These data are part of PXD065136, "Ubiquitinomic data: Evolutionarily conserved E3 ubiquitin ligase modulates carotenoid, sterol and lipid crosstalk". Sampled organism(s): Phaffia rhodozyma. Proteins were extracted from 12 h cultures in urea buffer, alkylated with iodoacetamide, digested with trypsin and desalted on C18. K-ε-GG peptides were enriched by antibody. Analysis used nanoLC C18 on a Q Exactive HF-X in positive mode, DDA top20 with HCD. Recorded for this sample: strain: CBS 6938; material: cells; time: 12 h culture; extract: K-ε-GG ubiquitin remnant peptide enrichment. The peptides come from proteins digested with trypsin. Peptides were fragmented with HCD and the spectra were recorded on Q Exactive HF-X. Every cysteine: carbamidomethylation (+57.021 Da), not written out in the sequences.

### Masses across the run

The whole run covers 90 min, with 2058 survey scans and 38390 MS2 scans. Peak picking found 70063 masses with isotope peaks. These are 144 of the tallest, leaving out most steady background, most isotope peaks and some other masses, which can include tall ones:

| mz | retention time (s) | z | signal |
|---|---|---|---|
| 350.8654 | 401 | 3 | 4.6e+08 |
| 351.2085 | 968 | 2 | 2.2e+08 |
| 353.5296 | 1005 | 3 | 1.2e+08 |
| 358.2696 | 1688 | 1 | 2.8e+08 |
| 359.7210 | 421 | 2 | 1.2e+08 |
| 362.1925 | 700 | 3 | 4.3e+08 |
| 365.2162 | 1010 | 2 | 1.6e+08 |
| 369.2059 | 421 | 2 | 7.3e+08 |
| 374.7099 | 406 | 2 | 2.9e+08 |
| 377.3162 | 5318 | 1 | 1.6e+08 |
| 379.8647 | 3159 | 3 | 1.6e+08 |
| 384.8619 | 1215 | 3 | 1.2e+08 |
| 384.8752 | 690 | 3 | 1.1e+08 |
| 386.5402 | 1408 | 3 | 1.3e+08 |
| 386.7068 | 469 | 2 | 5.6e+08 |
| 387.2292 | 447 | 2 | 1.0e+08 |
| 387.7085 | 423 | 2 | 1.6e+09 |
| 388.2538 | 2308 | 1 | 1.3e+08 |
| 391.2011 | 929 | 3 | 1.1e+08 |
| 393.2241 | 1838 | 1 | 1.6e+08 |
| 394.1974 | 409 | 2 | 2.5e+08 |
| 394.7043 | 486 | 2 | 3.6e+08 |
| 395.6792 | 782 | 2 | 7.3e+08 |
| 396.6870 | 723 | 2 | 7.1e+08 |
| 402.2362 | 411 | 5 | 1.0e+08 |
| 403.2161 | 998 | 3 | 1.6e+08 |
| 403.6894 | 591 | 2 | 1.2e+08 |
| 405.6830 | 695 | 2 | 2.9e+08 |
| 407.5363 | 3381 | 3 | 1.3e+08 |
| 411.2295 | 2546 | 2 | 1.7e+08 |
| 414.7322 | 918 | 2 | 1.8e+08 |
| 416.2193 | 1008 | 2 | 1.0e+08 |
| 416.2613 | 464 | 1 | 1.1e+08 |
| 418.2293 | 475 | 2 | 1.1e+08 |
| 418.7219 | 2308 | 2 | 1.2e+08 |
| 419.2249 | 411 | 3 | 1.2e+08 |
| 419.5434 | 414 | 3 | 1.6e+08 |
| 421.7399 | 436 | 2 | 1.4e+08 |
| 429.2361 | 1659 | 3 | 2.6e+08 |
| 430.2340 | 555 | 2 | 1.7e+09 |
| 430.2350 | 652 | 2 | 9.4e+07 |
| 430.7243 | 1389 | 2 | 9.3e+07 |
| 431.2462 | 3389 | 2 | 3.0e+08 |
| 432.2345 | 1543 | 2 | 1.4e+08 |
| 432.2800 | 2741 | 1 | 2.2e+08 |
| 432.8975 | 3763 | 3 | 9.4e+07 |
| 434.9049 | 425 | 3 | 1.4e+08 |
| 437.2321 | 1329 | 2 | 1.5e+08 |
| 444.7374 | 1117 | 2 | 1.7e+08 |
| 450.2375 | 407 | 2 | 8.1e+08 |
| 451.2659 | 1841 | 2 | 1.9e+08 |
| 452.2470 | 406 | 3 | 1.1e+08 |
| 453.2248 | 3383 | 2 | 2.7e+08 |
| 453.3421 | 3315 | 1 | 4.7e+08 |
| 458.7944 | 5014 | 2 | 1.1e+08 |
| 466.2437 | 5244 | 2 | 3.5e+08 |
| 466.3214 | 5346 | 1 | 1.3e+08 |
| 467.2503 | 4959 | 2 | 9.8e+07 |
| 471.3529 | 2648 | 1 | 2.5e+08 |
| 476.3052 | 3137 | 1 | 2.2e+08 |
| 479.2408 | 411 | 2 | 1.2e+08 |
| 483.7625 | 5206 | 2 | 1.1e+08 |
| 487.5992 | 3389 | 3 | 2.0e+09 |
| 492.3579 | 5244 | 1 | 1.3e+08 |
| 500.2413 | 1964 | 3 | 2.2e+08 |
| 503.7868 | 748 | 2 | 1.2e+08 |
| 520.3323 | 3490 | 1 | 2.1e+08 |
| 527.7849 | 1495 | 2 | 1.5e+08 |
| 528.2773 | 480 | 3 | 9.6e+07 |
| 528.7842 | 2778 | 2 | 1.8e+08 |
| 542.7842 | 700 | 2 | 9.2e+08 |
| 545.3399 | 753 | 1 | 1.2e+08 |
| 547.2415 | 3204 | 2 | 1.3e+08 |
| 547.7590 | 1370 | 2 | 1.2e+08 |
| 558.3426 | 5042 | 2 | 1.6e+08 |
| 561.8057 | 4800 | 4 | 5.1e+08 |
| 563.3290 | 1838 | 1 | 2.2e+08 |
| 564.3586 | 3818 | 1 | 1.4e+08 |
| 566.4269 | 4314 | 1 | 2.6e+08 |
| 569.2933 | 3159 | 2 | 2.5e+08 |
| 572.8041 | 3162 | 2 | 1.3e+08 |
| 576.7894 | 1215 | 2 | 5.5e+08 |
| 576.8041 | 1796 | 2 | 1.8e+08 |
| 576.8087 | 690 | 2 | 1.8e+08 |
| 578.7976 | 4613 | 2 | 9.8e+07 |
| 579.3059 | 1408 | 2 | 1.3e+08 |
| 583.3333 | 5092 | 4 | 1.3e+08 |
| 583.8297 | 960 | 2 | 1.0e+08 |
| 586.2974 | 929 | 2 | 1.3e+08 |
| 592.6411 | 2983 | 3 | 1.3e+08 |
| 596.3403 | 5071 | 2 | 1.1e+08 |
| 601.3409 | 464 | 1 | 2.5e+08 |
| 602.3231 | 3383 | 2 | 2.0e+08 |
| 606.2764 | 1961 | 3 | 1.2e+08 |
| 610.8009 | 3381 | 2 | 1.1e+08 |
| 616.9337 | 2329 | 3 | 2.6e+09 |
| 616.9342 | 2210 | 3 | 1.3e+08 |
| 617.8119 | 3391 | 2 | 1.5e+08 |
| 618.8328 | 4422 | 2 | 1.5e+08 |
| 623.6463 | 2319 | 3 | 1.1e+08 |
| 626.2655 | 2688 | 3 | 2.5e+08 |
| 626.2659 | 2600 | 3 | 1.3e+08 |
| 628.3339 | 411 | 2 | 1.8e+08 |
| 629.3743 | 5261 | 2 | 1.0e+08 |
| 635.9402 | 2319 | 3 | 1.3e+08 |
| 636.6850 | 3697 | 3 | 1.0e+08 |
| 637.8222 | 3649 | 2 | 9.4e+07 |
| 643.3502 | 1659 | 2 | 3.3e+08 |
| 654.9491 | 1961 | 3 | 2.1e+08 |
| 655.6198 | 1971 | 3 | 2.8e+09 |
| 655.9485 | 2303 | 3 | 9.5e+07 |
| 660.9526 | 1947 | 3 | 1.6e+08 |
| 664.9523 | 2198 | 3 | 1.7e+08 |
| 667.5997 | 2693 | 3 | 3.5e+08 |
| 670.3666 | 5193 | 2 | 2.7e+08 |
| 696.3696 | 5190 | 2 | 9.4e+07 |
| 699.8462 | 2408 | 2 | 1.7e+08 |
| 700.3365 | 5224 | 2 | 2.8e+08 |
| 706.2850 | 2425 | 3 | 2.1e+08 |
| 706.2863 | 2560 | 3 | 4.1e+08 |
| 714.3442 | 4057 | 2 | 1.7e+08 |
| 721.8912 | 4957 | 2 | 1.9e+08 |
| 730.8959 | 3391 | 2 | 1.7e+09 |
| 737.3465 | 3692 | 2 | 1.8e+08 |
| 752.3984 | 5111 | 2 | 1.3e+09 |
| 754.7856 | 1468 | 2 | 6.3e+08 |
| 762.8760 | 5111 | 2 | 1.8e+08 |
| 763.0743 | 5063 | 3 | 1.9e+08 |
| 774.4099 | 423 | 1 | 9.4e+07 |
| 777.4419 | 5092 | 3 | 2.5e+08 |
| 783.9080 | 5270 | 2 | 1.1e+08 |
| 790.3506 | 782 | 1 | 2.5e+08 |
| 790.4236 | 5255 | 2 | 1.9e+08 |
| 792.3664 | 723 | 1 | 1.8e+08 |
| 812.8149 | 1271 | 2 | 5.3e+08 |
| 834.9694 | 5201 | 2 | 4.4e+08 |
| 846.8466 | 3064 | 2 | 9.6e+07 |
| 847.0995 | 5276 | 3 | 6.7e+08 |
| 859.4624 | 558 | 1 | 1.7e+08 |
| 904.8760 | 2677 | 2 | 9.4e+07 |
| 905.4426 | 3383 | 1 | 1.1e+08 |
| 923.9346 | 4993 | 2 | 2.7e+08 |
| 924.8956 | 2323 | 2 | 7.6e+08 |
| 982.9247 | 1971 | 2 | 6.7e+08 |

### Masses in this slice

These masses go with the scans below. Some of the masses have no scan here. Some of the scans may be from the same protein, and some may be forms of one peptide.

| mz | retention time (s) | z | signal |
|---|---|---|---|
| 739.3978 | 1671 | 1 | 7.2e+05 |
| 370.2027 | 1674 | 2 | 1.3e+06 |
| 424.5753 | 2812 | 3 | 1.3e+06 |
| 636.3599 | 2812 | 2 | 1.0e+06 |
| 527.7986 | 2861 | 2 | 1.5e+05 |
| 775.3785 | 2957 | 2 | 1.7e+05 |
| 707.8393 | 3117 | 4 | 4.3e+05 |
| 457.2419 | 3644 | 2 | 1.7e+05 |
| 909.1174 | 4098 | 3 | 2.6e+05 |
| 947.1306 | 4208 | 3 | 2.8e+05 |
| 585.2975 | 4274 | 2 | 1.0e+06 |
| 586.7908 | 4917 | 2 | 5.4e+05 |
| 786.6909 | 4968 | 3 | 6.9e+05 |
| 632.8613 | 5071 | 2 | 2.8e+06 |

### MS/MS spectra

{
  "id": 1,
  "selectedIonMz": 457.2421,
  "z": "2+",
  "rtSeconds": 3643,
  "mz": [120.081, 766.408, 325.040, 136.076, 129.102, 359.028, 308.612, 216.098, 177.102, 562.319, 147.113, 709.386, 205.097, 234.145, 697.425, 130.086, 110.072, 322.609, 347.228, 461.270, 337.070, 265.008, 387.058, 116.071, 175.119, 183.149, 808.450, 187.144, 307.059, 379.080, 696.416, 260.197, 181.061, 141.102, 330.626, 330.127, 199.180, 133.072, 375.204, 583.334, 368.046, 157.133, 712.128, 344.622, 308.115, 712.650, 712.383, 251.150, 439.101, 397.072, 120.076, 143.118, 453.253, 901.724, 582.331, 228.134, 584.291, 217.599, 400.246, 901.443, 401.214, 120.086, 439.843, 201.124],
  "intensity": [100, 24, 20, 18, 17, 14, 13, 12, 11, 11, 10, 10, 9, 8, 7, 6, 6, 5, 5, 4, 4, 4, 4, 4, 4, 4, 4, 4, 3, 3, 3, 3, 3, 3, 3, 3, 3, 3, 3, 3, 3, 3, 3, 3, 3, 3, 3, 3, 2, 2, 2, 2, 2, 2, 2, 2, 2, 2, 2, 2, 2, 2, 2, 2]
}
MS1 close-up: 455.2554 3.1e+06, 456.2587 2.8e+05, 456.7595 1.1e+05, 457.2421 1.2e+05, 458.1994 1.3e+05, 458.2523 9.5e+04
Peak annotations:
  120.081 Imm-F
  766.408 y7
  129.102 y1-H2O
  216.098 internal TN
  177.102 a2
  562.319 y5
  147.113 y1
  709.386 y6
  205.097 b2
  234.145 y2
  130.086 y1-NH3
  347.228 y3
  461.270 y4
  228.134 internal NL
  201.124 internal LS
Assignment: FGFTNLSK [99%]

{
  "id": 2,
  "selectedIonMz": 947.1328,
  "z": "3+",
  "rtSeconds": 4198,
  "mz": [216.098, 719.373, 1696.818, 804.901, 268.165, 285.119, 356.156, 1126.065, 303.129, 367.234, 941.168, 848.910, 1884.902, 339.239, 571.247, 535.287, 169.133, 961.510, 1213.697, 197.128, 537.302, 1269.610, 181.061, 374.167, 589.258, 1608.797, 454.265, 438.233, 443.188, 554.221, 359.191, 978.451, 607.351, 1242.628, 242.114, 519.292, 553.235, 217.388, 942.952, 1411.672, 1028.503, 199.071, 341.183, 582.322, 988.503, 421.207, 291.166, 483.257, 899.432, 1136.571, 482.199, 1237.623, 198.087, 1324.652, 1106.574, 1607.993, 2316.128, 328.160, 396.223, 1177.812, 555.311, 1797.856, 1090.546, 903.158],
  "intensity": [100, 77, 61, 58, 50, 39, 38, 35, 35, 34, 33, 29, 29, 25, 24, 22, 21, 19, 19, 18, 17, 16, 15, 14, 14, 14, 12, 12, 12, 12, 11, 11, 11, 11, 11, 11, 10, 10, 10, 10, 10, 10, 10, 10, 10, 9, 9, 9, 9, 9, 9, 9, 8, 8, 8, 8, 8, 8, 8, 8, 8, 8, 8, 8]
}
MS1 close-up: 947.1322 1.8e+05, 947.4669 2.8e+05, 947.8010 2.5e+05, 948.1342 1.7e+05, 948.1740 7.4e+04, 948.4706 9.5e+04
Peak annotations:
  216.098 b2
  719.373 y7
  1696.818 y15
  268.165 internal APV
  285.119 b3-H2O
  356.156 b4-H2O
  1126.065 y21++
  303.129 b3
  367.234 internal PVAV
  848.910 y15++
  1884.902 y17
  571.247 b7-H2O
  535.287 y5
  169.133 internal PV-CO
  961.510 y8
  197.128 internal PV
  374.167 b4
  589.258 b7
  454.265 internal PVAVS
  438.233 y4
  443.188 b5-H2O
  359.191 internal AVST
  942.952 y17++
  1411.672 y12
  199.071 b2-NH3
  421.207 y4-NH3
  291.166 y3
  899.432 y16++
  1237.623 y10
  198.087 b2-H2O
  1324.652 y11
  555.311 internal PVAVST
  1797.856 y16
  1090.546 y9
Assignment: SQSASGAPVAVSTPSTSSFEK(+114.04)PSPFGSK [99%]

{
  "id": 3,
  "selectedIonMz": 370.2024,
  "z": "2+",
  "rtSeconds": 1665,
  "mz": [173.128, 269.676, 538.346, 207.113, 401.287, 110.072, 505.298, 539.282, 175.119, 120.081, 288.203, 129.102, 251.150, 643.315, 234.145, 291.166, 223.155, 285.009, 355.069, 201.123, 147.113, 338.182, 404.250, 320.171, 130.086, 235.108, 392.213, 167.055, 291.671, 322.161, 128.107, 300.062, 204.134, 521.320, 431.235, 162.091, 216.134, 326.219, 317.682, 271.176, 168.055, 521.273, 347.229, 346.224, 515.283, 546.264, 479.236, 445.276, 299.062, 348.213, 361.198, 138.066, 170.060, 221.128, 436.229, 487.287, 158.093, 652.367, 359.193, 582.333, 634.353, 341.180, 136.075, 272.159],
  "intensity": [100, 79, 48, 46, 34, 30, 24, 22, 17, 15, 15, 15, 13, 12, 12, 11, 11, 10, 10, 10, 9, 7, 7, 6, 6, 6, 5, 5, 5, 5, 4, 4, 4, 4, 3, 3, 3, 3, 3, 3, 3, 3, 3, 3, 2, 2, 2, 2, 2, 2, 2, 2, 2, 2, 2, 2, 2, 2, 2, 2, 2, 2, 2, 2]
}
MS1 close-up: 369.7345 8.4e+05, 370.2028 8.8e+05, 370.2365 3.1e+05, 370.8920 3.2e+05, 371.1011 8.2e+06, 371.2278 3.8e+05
Peak annotations:
  173.128 a2
  539.282 y5
  120.081 Imm-F
  129.102 y1-H2O
  291.166 y3
  201.123 b2
  147.113 y1
  130.086 y1-NH3
  392.213 y4
  204.134 y2
  317.682 y6-H2O++
  521.273 y5-H2O
  361.198 parent-H2O++
  652.367 y6
  634.353 y6-H2O
Assignment: SIFTSGK [98%]

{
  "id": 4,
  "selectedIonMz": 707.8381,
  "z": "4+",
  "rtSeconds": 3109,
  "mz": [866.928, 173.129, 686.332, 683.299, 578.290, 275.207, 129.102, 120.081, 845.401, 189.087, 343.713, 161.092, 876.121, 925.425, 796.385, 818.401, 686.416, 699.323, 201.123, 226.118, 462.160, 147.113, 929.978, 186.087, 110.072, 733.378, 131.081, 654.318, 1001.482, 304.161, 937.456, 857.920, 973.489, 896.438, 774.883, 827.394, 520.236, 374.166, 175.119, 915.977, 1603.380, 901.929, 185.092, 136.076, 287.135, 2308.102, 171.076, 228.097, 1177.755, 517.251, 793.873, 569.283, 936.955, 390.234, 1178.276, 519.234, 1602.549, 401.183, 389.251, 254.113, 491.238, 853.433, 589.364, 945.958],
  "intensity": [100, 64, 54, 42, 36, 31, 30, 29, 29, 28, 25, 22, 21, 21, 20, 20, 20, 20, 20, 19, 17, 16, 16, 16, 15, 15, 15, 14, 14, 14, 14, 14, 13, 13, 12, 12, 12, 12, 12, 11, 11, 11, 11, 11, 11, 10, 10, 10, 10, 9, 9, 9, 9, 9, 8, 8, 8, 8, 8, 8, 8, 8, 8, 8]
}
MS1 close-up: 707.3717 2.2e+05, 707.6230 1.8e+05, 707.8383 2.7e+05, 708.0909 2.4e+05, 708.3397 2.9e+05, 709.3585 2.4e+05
Peak annotations:
  866.928 y16++
  578.290 y16+++
  275.207 y2
  129.102 y1-H2O
  120.081 Imm-F
  845.401 y7
  189.087 b2
  161.092 a2
  818.401 y15++
  147.113 y1
  186.087 internal GAG
  1001.482 y20-NH3++
  937.456 y18-NH3++
  857.920 y16-H2O++
  973.489 y8
  774.883 y14++
  827.394 y7-H2O
  374.166 b4
  287.135 internal GQT
  171.076 b2-H2O
  228.097 b3-H2O
  936.955 y18-H2O++
  390.234 y3
  945.958 y18++
Assignment: TSGQTSTFGAGTPSSFGNAVKPNEDDKK [90%]

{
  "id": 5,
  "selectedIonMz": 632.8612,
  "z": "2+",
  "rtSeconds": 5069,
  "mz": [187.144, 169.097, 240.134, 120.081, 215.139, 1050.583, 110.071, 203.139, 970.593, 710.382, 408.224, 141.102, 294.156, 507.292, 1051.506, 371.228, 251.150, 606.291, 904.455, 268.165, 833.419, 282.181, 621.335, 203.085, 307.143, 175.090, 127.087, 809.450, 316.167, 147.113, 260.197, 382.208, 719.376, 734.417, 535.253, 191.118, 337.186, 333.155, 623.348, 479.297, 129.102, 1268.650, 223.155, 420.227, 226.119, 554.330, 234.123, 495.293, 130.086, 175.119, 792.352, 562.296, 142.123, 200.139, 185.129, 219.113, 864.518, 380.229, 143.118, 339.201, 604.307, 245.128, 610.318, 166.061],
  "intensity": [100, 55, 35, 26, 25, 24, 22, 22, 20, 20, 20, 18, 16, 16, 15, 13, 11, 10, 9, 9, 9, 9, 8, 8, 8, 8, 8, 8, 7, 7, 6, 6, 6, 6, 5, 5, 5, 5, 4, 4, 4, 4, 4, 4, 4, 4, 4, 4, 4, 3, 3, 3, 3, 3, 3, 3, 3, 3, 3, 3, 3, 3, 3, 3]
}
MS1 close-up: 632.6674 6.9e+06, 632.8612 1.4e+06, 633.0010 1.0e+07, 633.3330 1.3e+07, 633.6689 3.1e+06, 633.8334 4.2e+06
Peak annotations:
  187.144 a2
  215.139 b2
  1050.583 y9
  147.113 y1
  260.197 y2
  129.102 y1-H2O
  130.086 y1-NH3
  864.518 y7
Assignment: TIGELQSYLLK [90%]
Probable second peptide in the scan: TIFANLADICK, 2+, precursor 633.33. Ions: y2 307.143, y3 420.227, y4 535.253, y5 606.291, y6 719.376, y7 833.419, y8 904.455

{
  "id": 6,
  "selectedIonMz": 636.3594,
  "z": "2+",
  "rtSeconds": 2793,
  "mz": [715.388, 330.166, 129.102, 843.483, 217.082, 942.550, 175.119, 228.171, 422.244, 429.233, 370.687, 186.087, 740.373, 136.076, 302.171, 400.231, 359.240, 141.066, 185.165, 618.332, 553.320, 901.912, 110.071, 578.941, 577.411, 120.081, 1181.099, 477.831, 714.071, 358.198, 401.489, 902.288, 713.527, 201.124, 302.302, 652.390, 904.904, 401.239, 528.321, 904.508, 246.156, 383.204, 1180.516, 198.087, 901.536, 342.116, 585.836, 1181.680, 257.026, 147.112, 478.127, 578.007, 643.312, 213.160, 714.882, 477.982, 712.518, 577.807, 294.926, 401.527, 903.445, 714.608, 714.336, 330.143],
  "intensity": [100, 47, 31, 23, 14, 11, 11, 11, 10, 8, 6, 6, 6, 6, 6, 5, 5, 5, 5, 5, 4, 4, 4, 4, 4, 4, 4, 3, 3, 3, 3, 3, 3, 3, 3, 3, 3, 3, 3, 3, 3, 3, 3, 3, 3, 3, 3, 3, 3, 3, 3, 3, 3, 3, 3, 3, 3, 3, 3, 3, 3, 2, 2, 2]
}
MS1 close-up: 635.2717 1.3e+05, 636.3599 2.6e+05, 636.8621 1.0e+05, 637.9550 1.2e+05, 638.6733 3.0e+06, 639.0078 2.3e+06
Peak annotations:
  715.388 y6
  330.166 b3
  843.483 y7
  217.082 b2
  942.550 y8
  175.119 y1
  228.171 internal VK
  422.244 y7++
  429.233 b4
  302.171 a3
  400.231 y3
  185.165 internal IV-CO
  618.332 y5
  120.081 Imm-F
  358.198 y6++
  401.239 a4
  528.321 y9++
  383.204 y3-NH3
  585.836 y10++
  213.160 internal IV
Assignment: TDIVKPAFPQR [99%]

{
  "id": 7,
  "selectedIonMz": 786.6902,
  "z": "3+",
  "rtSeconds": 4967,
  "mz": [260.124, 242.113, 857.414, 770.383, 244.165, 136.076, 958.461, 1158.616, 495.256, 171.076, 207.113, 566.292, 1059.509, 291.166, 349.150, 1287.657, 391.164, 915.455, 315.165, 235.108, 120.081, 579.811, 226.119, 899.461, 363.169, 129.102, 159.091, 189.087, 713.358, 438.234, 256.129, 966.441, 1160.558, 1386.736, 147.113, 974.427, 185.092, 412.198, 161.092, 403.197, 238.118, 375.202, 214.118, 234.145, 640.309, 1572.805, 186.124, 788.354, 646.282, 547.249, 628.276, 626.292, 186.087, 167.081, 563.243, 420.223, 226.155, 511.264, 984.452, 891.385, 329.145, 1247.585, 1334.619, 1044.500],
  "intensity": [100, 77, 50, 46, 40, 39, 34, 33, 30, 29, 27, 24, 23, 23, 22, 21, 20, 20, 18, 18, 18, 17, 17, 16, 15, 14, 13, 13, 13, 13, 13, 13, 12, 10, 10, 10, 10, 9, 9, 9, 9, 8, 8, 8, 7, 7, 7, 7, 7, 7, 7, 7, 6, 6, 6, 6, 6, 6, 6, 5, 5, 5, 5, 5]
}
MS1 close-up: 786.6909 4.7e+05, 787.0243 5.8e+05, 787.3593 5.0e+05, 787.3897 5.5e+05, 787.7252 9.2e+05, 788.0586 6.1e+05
Peak annotations:
  260.124 b3
  242.113 b3-H2O
  857.414 y9
  770.383 y8
  958.461 y10
  495.256 y5
  171.076 b2-H2O
  566.292 y6
  1059.509 y11
  291.166 y3
  349.150 internal GFGS
  391.164 b4
  120.081 Imm-F
  363.169 a4
  129.102 y1-H2O
  189.087 b2
  713.358 y7
  438.234 y4
  256.129 internal PSA
  1160.558 y12
  147.113 y1
  185.092 internal PS
  161.092 a2
  403.197 internal PSAF
  238.118 internal PSA-H2O
  234.145 y2
  646.282 b7
  547.249 internal PSAFGS
  628.276 b7-H2O
  167.081 internal PS-H2O
  420.223 y4-H2O
  984.452 y21++
  1247.585 y13
  1334.619 y14
Assignment: TSAMPSAFGSSSSTTTSGFAGFGSK [99%]

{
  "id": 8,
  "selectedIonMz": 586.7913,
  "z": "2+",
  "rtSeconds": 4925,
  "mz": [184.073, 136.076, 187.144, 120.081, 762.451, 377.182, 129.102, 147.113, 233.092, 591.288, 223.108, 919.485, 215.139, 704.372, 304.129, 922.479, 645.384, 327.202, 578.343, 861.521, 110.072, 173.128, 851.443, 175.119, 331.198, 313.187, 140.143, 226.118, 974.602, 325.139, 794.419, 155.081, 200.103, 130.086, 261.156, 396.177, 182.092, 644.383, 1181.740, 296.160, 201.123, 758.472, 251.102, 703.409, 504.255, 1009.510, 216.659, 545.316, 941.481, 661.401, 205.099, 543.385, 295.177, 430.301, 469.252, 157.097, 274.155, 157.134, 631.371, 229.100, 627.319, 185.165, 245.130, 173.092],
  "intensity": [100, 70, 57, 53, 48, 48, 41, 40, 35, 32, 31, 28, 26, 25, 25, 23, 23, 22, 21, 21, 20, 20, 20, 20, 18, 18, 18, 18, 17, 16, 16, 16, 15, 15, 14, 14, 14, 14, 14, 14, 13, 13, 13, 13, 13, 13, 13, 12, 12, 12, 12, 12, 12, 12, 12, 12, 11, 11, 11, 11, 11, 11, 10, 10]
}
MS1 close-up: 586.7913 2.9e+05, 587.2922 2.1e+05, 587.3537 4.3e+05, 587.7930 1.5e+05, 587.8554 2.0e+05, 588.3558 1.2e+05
Peak annotations:
  136.076 Imm-Y
  120.081 Imm-F
  129.102 y1-H2O
  147.113 y1
  233.092 b2-H2O
  591.288 y6
  223.108 a2
  704.372 y7
  304.129 b3-H2O
  922.479 y9
  851.443 y8
  130.086 y1-NH3
  261.156 y3
  251.102 b2
  504.255 y5
  1009.510 y10
Assignment: YSAFLSGWGGK [99%]
Probable second peptide in the scan: QALVGFAQVIK, 2+, precursor 587.35. Ions: b2 200.103, b3 313.187, y7 762.451, y8 861.521, y9 974.602

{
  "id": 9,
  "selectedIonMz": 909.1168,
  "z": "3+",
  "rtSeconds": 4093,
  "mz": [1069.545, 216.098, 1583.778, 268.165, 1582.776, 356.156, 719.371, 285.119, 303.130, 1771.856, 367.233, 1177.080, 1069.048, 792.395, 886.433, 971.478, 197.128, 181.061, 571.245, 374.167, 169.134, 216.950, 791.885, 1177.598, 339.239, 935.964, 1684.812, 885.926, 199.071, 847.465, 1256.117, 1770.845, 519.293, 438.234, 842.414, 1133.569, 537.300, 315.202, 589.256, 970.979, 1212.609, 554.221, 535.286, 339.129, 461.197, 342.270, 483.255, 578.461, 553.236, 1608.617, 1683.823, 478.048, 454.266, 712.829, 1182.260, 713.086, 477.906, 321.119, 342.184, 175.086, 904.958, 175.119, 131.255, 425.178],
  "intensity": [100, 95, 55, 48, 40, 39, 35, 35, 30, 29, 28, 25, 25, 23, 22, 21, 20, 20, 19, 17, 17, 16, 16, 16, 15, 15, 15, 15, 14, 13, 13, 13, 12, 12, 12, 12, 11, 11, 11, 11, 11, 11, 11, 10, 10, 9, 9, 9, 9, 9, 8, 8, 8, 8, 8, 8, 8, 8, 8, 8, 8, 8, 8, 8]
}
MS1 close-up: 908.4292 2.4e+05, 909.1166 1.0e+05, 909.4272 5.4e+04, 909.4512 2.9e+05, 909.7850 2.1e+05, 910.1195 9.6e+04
Compared with scan 2, this peptide measures about 114.05 Da lighter. Shared peaks include that scan's b2, b3, b4, b7, y4, y5 and y7. Shifted by that mass, divided by the ion's charge: scan 2's y8 to 847.465, y15 to 1582.776, y15++ to 791.885, y16 to 1683.823, y16++ to 842.414.
Peak annotations:
  216.098 b2
  1583.778 y15 isotope
  268.165 internal APV
  1582.776 y15
  356.156 b4-H2O
  719.371 y7
  285.119 b3-H2O
  303.130 b3
  367.233 internal PVAV
  1069.048 y21++
  886.433 y17++ isotope
  971.478 y19++ isotope
  571.245 b7-H2O
  374.167 b4
  791.885 y15++
  885.926 y17++
  199.071 b2-NH3
  847.465 y8
  1770.845 y17
  438.234 y4
  842.414 y16++
  589.256 b7
  970.979 y19++
  535.286 y5
  461.197 b5
  1683.823 y16
  454.266 internal PVAVS
Assignment: SQSASGAPVAVSTPSTSSFEKPSPFGSK [90%]

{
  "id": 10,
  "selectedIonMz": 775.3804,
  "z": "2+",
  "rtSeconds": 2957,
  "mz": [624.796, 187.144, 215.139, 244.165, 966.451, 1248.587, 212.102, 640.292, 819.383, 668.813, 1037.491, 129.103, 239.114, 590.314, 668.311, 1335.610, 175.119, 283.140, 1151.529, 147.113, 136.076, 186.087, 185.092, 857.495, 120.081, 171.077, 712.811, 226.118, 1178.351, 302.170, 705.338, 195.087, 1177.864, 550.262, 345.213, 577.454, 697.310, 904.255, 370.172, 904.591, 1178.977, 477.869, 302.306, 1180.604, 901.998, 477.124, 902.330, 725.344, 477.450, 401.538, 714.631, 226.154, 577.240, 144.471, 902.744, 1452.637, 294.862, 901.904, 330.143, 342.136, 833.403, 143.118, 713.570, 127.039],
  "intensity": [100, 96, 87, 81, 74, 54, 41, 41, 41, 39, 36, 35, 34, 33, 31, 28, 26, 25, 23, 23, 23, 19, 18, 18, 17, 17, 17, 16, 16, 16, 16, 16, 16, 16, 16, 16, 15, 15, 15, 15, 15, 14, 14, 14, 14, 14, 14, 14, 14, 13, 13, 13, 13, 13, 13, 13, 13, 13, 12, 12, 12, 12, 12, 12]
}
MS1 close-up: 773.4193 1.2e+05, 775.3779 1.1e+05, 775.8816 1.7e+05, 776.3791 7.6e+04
Peak annotations:
  624.796 y12++
  187.144 a2
  215.139 b2
  244.165 y2
  966.451 y9
  1248.587 y12
  212.102 internal PN
  819.383 y8
  668.813 y13++ isotope
  1037.491 y10
  129.103 y1-H2O
  590.314 y6
  668.311 y13++
  1335.610 y13
  283.140 internal PNA
  1151.529 y11
  147.113 y1
  186.087 internal NA
  185.092 internal SP
  120.081 Imm-F
  302.170 b3
  705.338 y7
  345.213 y3
  370.172 internal SPNA
  226.154 y2-H2O
Assignment: TLSPNAFNN(+0.98)GSTTPK [98%]

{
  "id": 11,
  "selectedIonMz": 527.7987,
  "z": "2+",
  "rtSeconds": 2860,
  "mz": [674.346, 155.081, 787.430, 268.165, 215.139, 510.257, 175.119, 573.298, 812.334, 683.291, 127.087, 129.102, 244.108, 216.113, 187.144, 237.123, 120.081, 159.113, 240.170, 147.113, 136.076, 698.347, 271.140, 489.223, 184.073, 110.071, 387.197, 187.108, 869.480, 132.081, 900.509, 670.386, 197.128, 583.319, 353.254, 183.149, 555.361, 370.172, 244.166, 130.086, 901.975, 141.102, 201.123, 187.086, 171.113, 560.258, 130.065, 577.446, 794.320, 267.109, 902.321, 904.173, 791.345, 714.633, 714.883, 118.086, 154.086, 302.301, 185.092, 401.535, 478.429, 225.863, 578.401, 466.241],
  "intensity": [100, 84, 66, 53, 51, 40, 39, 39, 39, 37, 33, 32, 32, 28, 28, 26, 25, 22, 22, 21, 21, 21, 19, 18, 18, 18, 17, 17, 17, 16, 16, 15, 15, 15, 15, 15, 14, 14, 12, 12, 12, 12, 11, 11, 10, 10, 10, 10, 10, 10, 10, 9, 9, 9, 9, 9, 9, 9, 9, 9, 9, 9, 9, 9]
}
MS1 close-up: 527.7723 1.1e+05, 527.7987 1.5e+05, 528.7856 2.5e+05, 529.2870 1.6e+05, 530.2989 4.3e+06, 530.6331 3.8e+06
Peak annotations:
  674.346 y6
  155.081 b2
  787.430 y7
  268.165 b3
  175.119 y1
  573.298 y5
  127.087 a2
  240.170 a3
  387.197 y3
  900.509 y8
  370.172 y3-NH3
Assignment: GPIITSVPDR [99%]

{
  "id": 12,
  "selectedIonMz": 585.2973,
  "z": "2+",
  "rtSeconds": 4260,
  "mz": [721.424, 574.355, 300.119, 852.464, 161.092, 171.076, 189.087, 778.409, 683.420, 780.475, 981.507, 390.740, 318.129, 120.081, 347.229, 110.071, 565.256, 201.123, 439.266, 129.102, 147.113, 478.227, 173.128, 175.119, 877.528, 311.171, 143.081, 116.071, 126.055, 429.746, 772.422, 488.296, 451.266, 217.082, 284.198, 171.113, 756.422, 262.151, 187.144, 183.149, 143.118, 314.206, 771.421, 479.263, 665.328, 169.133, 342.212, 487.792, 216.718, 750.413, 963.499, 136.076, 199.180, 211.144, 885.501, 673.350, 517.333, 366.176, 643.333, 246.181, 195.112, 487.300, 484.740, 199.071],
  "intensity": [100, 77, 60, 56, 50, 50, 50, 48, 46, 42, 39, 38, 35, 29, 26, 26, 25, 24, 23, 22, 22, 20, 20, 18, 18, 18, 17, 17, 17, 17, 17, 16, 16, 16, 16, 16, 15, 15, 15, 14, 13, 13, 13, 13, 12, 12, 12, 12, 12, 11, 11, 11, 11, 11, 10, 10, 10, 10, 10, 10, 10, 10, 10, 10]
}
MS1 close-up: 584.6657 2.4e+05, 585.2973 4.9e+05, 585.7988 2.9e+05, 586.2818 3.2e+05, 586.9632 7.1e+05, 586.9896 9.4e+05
Peak annotations:
  721.424 y7
  574.355 y6
  300.119 b3-H2O
  852.464 y8
  161.092 a2
  171.076 b2-H2O
  189.087 b2
  981.507 y9
  318.129 b3
  120.081 Imm-F
  347.229 y3
  201.123 internal TV
  129.102 y1-H2O
  147.113 y1
  173.128 internal TV-CO
  217.082 internal SE
  171.113 internal GL
  143.118 internal GL-CO
  314.206 internal LTV
  963.499 y9-H2O
  517.333 y5
  246.181 y2
  199.071 internal SE-H2O
Assignment: TSEMFGGLTVK [99%]

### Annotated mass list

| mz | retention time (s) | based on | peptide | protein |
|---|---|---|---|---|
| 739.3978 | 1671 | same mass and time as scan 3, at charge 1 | SIFTSGK | Nuclear pore complex, Nup214/CAN component (A0A0F7SVL6) |
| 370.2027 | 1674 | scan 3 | SIFTSGK | Nuclear pore complex, Nup214/CAN component (A0A0F7SVL6) |
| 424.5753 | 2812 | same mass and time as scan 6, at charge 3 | TDIVKPAFPQR | Nuclear pore complex, Nup214/CAN component (A0A0F7SVL6) |
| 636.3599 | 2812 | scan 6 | TDIVKPAFPQR | Nuclear pore complex, Nup214/CAN component (A0A0F7SVL6) |
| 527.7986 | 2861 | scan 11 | GPIITSVPDR | Nuclear pore complex, Nup214/CAN component (A0A0F7SVL6) |
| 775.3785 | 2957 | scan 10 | TLSPNAFNN(+0.98)GSTTPK | Nuclear pore complex, Nup214/CAN component (A0A0F7SVL6) |
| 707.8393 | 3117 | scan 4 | TSGQTSTFGAGTPSSFGNAVKPNEDDKK | Nuclear pore complex, Nup214/CAN component (A0A0F7SVL6) |
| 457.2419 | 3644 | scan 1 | FGFTNLSK | Nuclear pore complex, Nup214/CAN component (A0A0F7SVL6) |
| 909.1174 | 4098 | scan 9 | SQSASGAPVAVSTPSTSSFEKPSPFGSK | Nuclear pore complex, Nup214/CAN component (A0A0F7SVL6) |
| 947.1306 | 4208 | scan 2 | SQSASGAPVAVSTPSTSSFEK(+114.04)PSPFGSK | Nuclear pore complex, Nup214/CAN component (A0A0F7SVL6) |
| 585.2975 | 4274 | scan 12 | TSEMFGGLTVK | Nuclear pore complex, Nup214/CAN component (A0A0F7SVL6) |
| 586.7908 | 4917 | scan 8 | YSAFLSGWGGK | Nuclear pore complex, Nup214/CAN component (A0A0F7SVL6) |
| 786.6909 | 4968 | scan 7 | TSAMPSAFGSSSSTTTSGFAGFGSK | Nuclear pore complex, Nup214/CAN component (A0A0F7SVL6) |
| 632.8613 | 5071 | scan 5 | TIGELQSYLLK | Nuclear pore complex, Nup214/CAN component (A0A0F7SVL6) |

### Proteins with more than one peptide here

- Scans 1, 2, 3, 4, 5, 6, 7, 8, 9, 10, 11 and 12: 11 peptides of Nuclear pore complex, Nup214/CAN component (A0A0F7SVL6, Phaffia rhodozyma). These scans cover residues 306-316, 704-731, 909-933, 1033-1043, 1257-1291, 1689-1714, 1813-1823, 2010-2019 and 2235-2242 of its 2302 residues.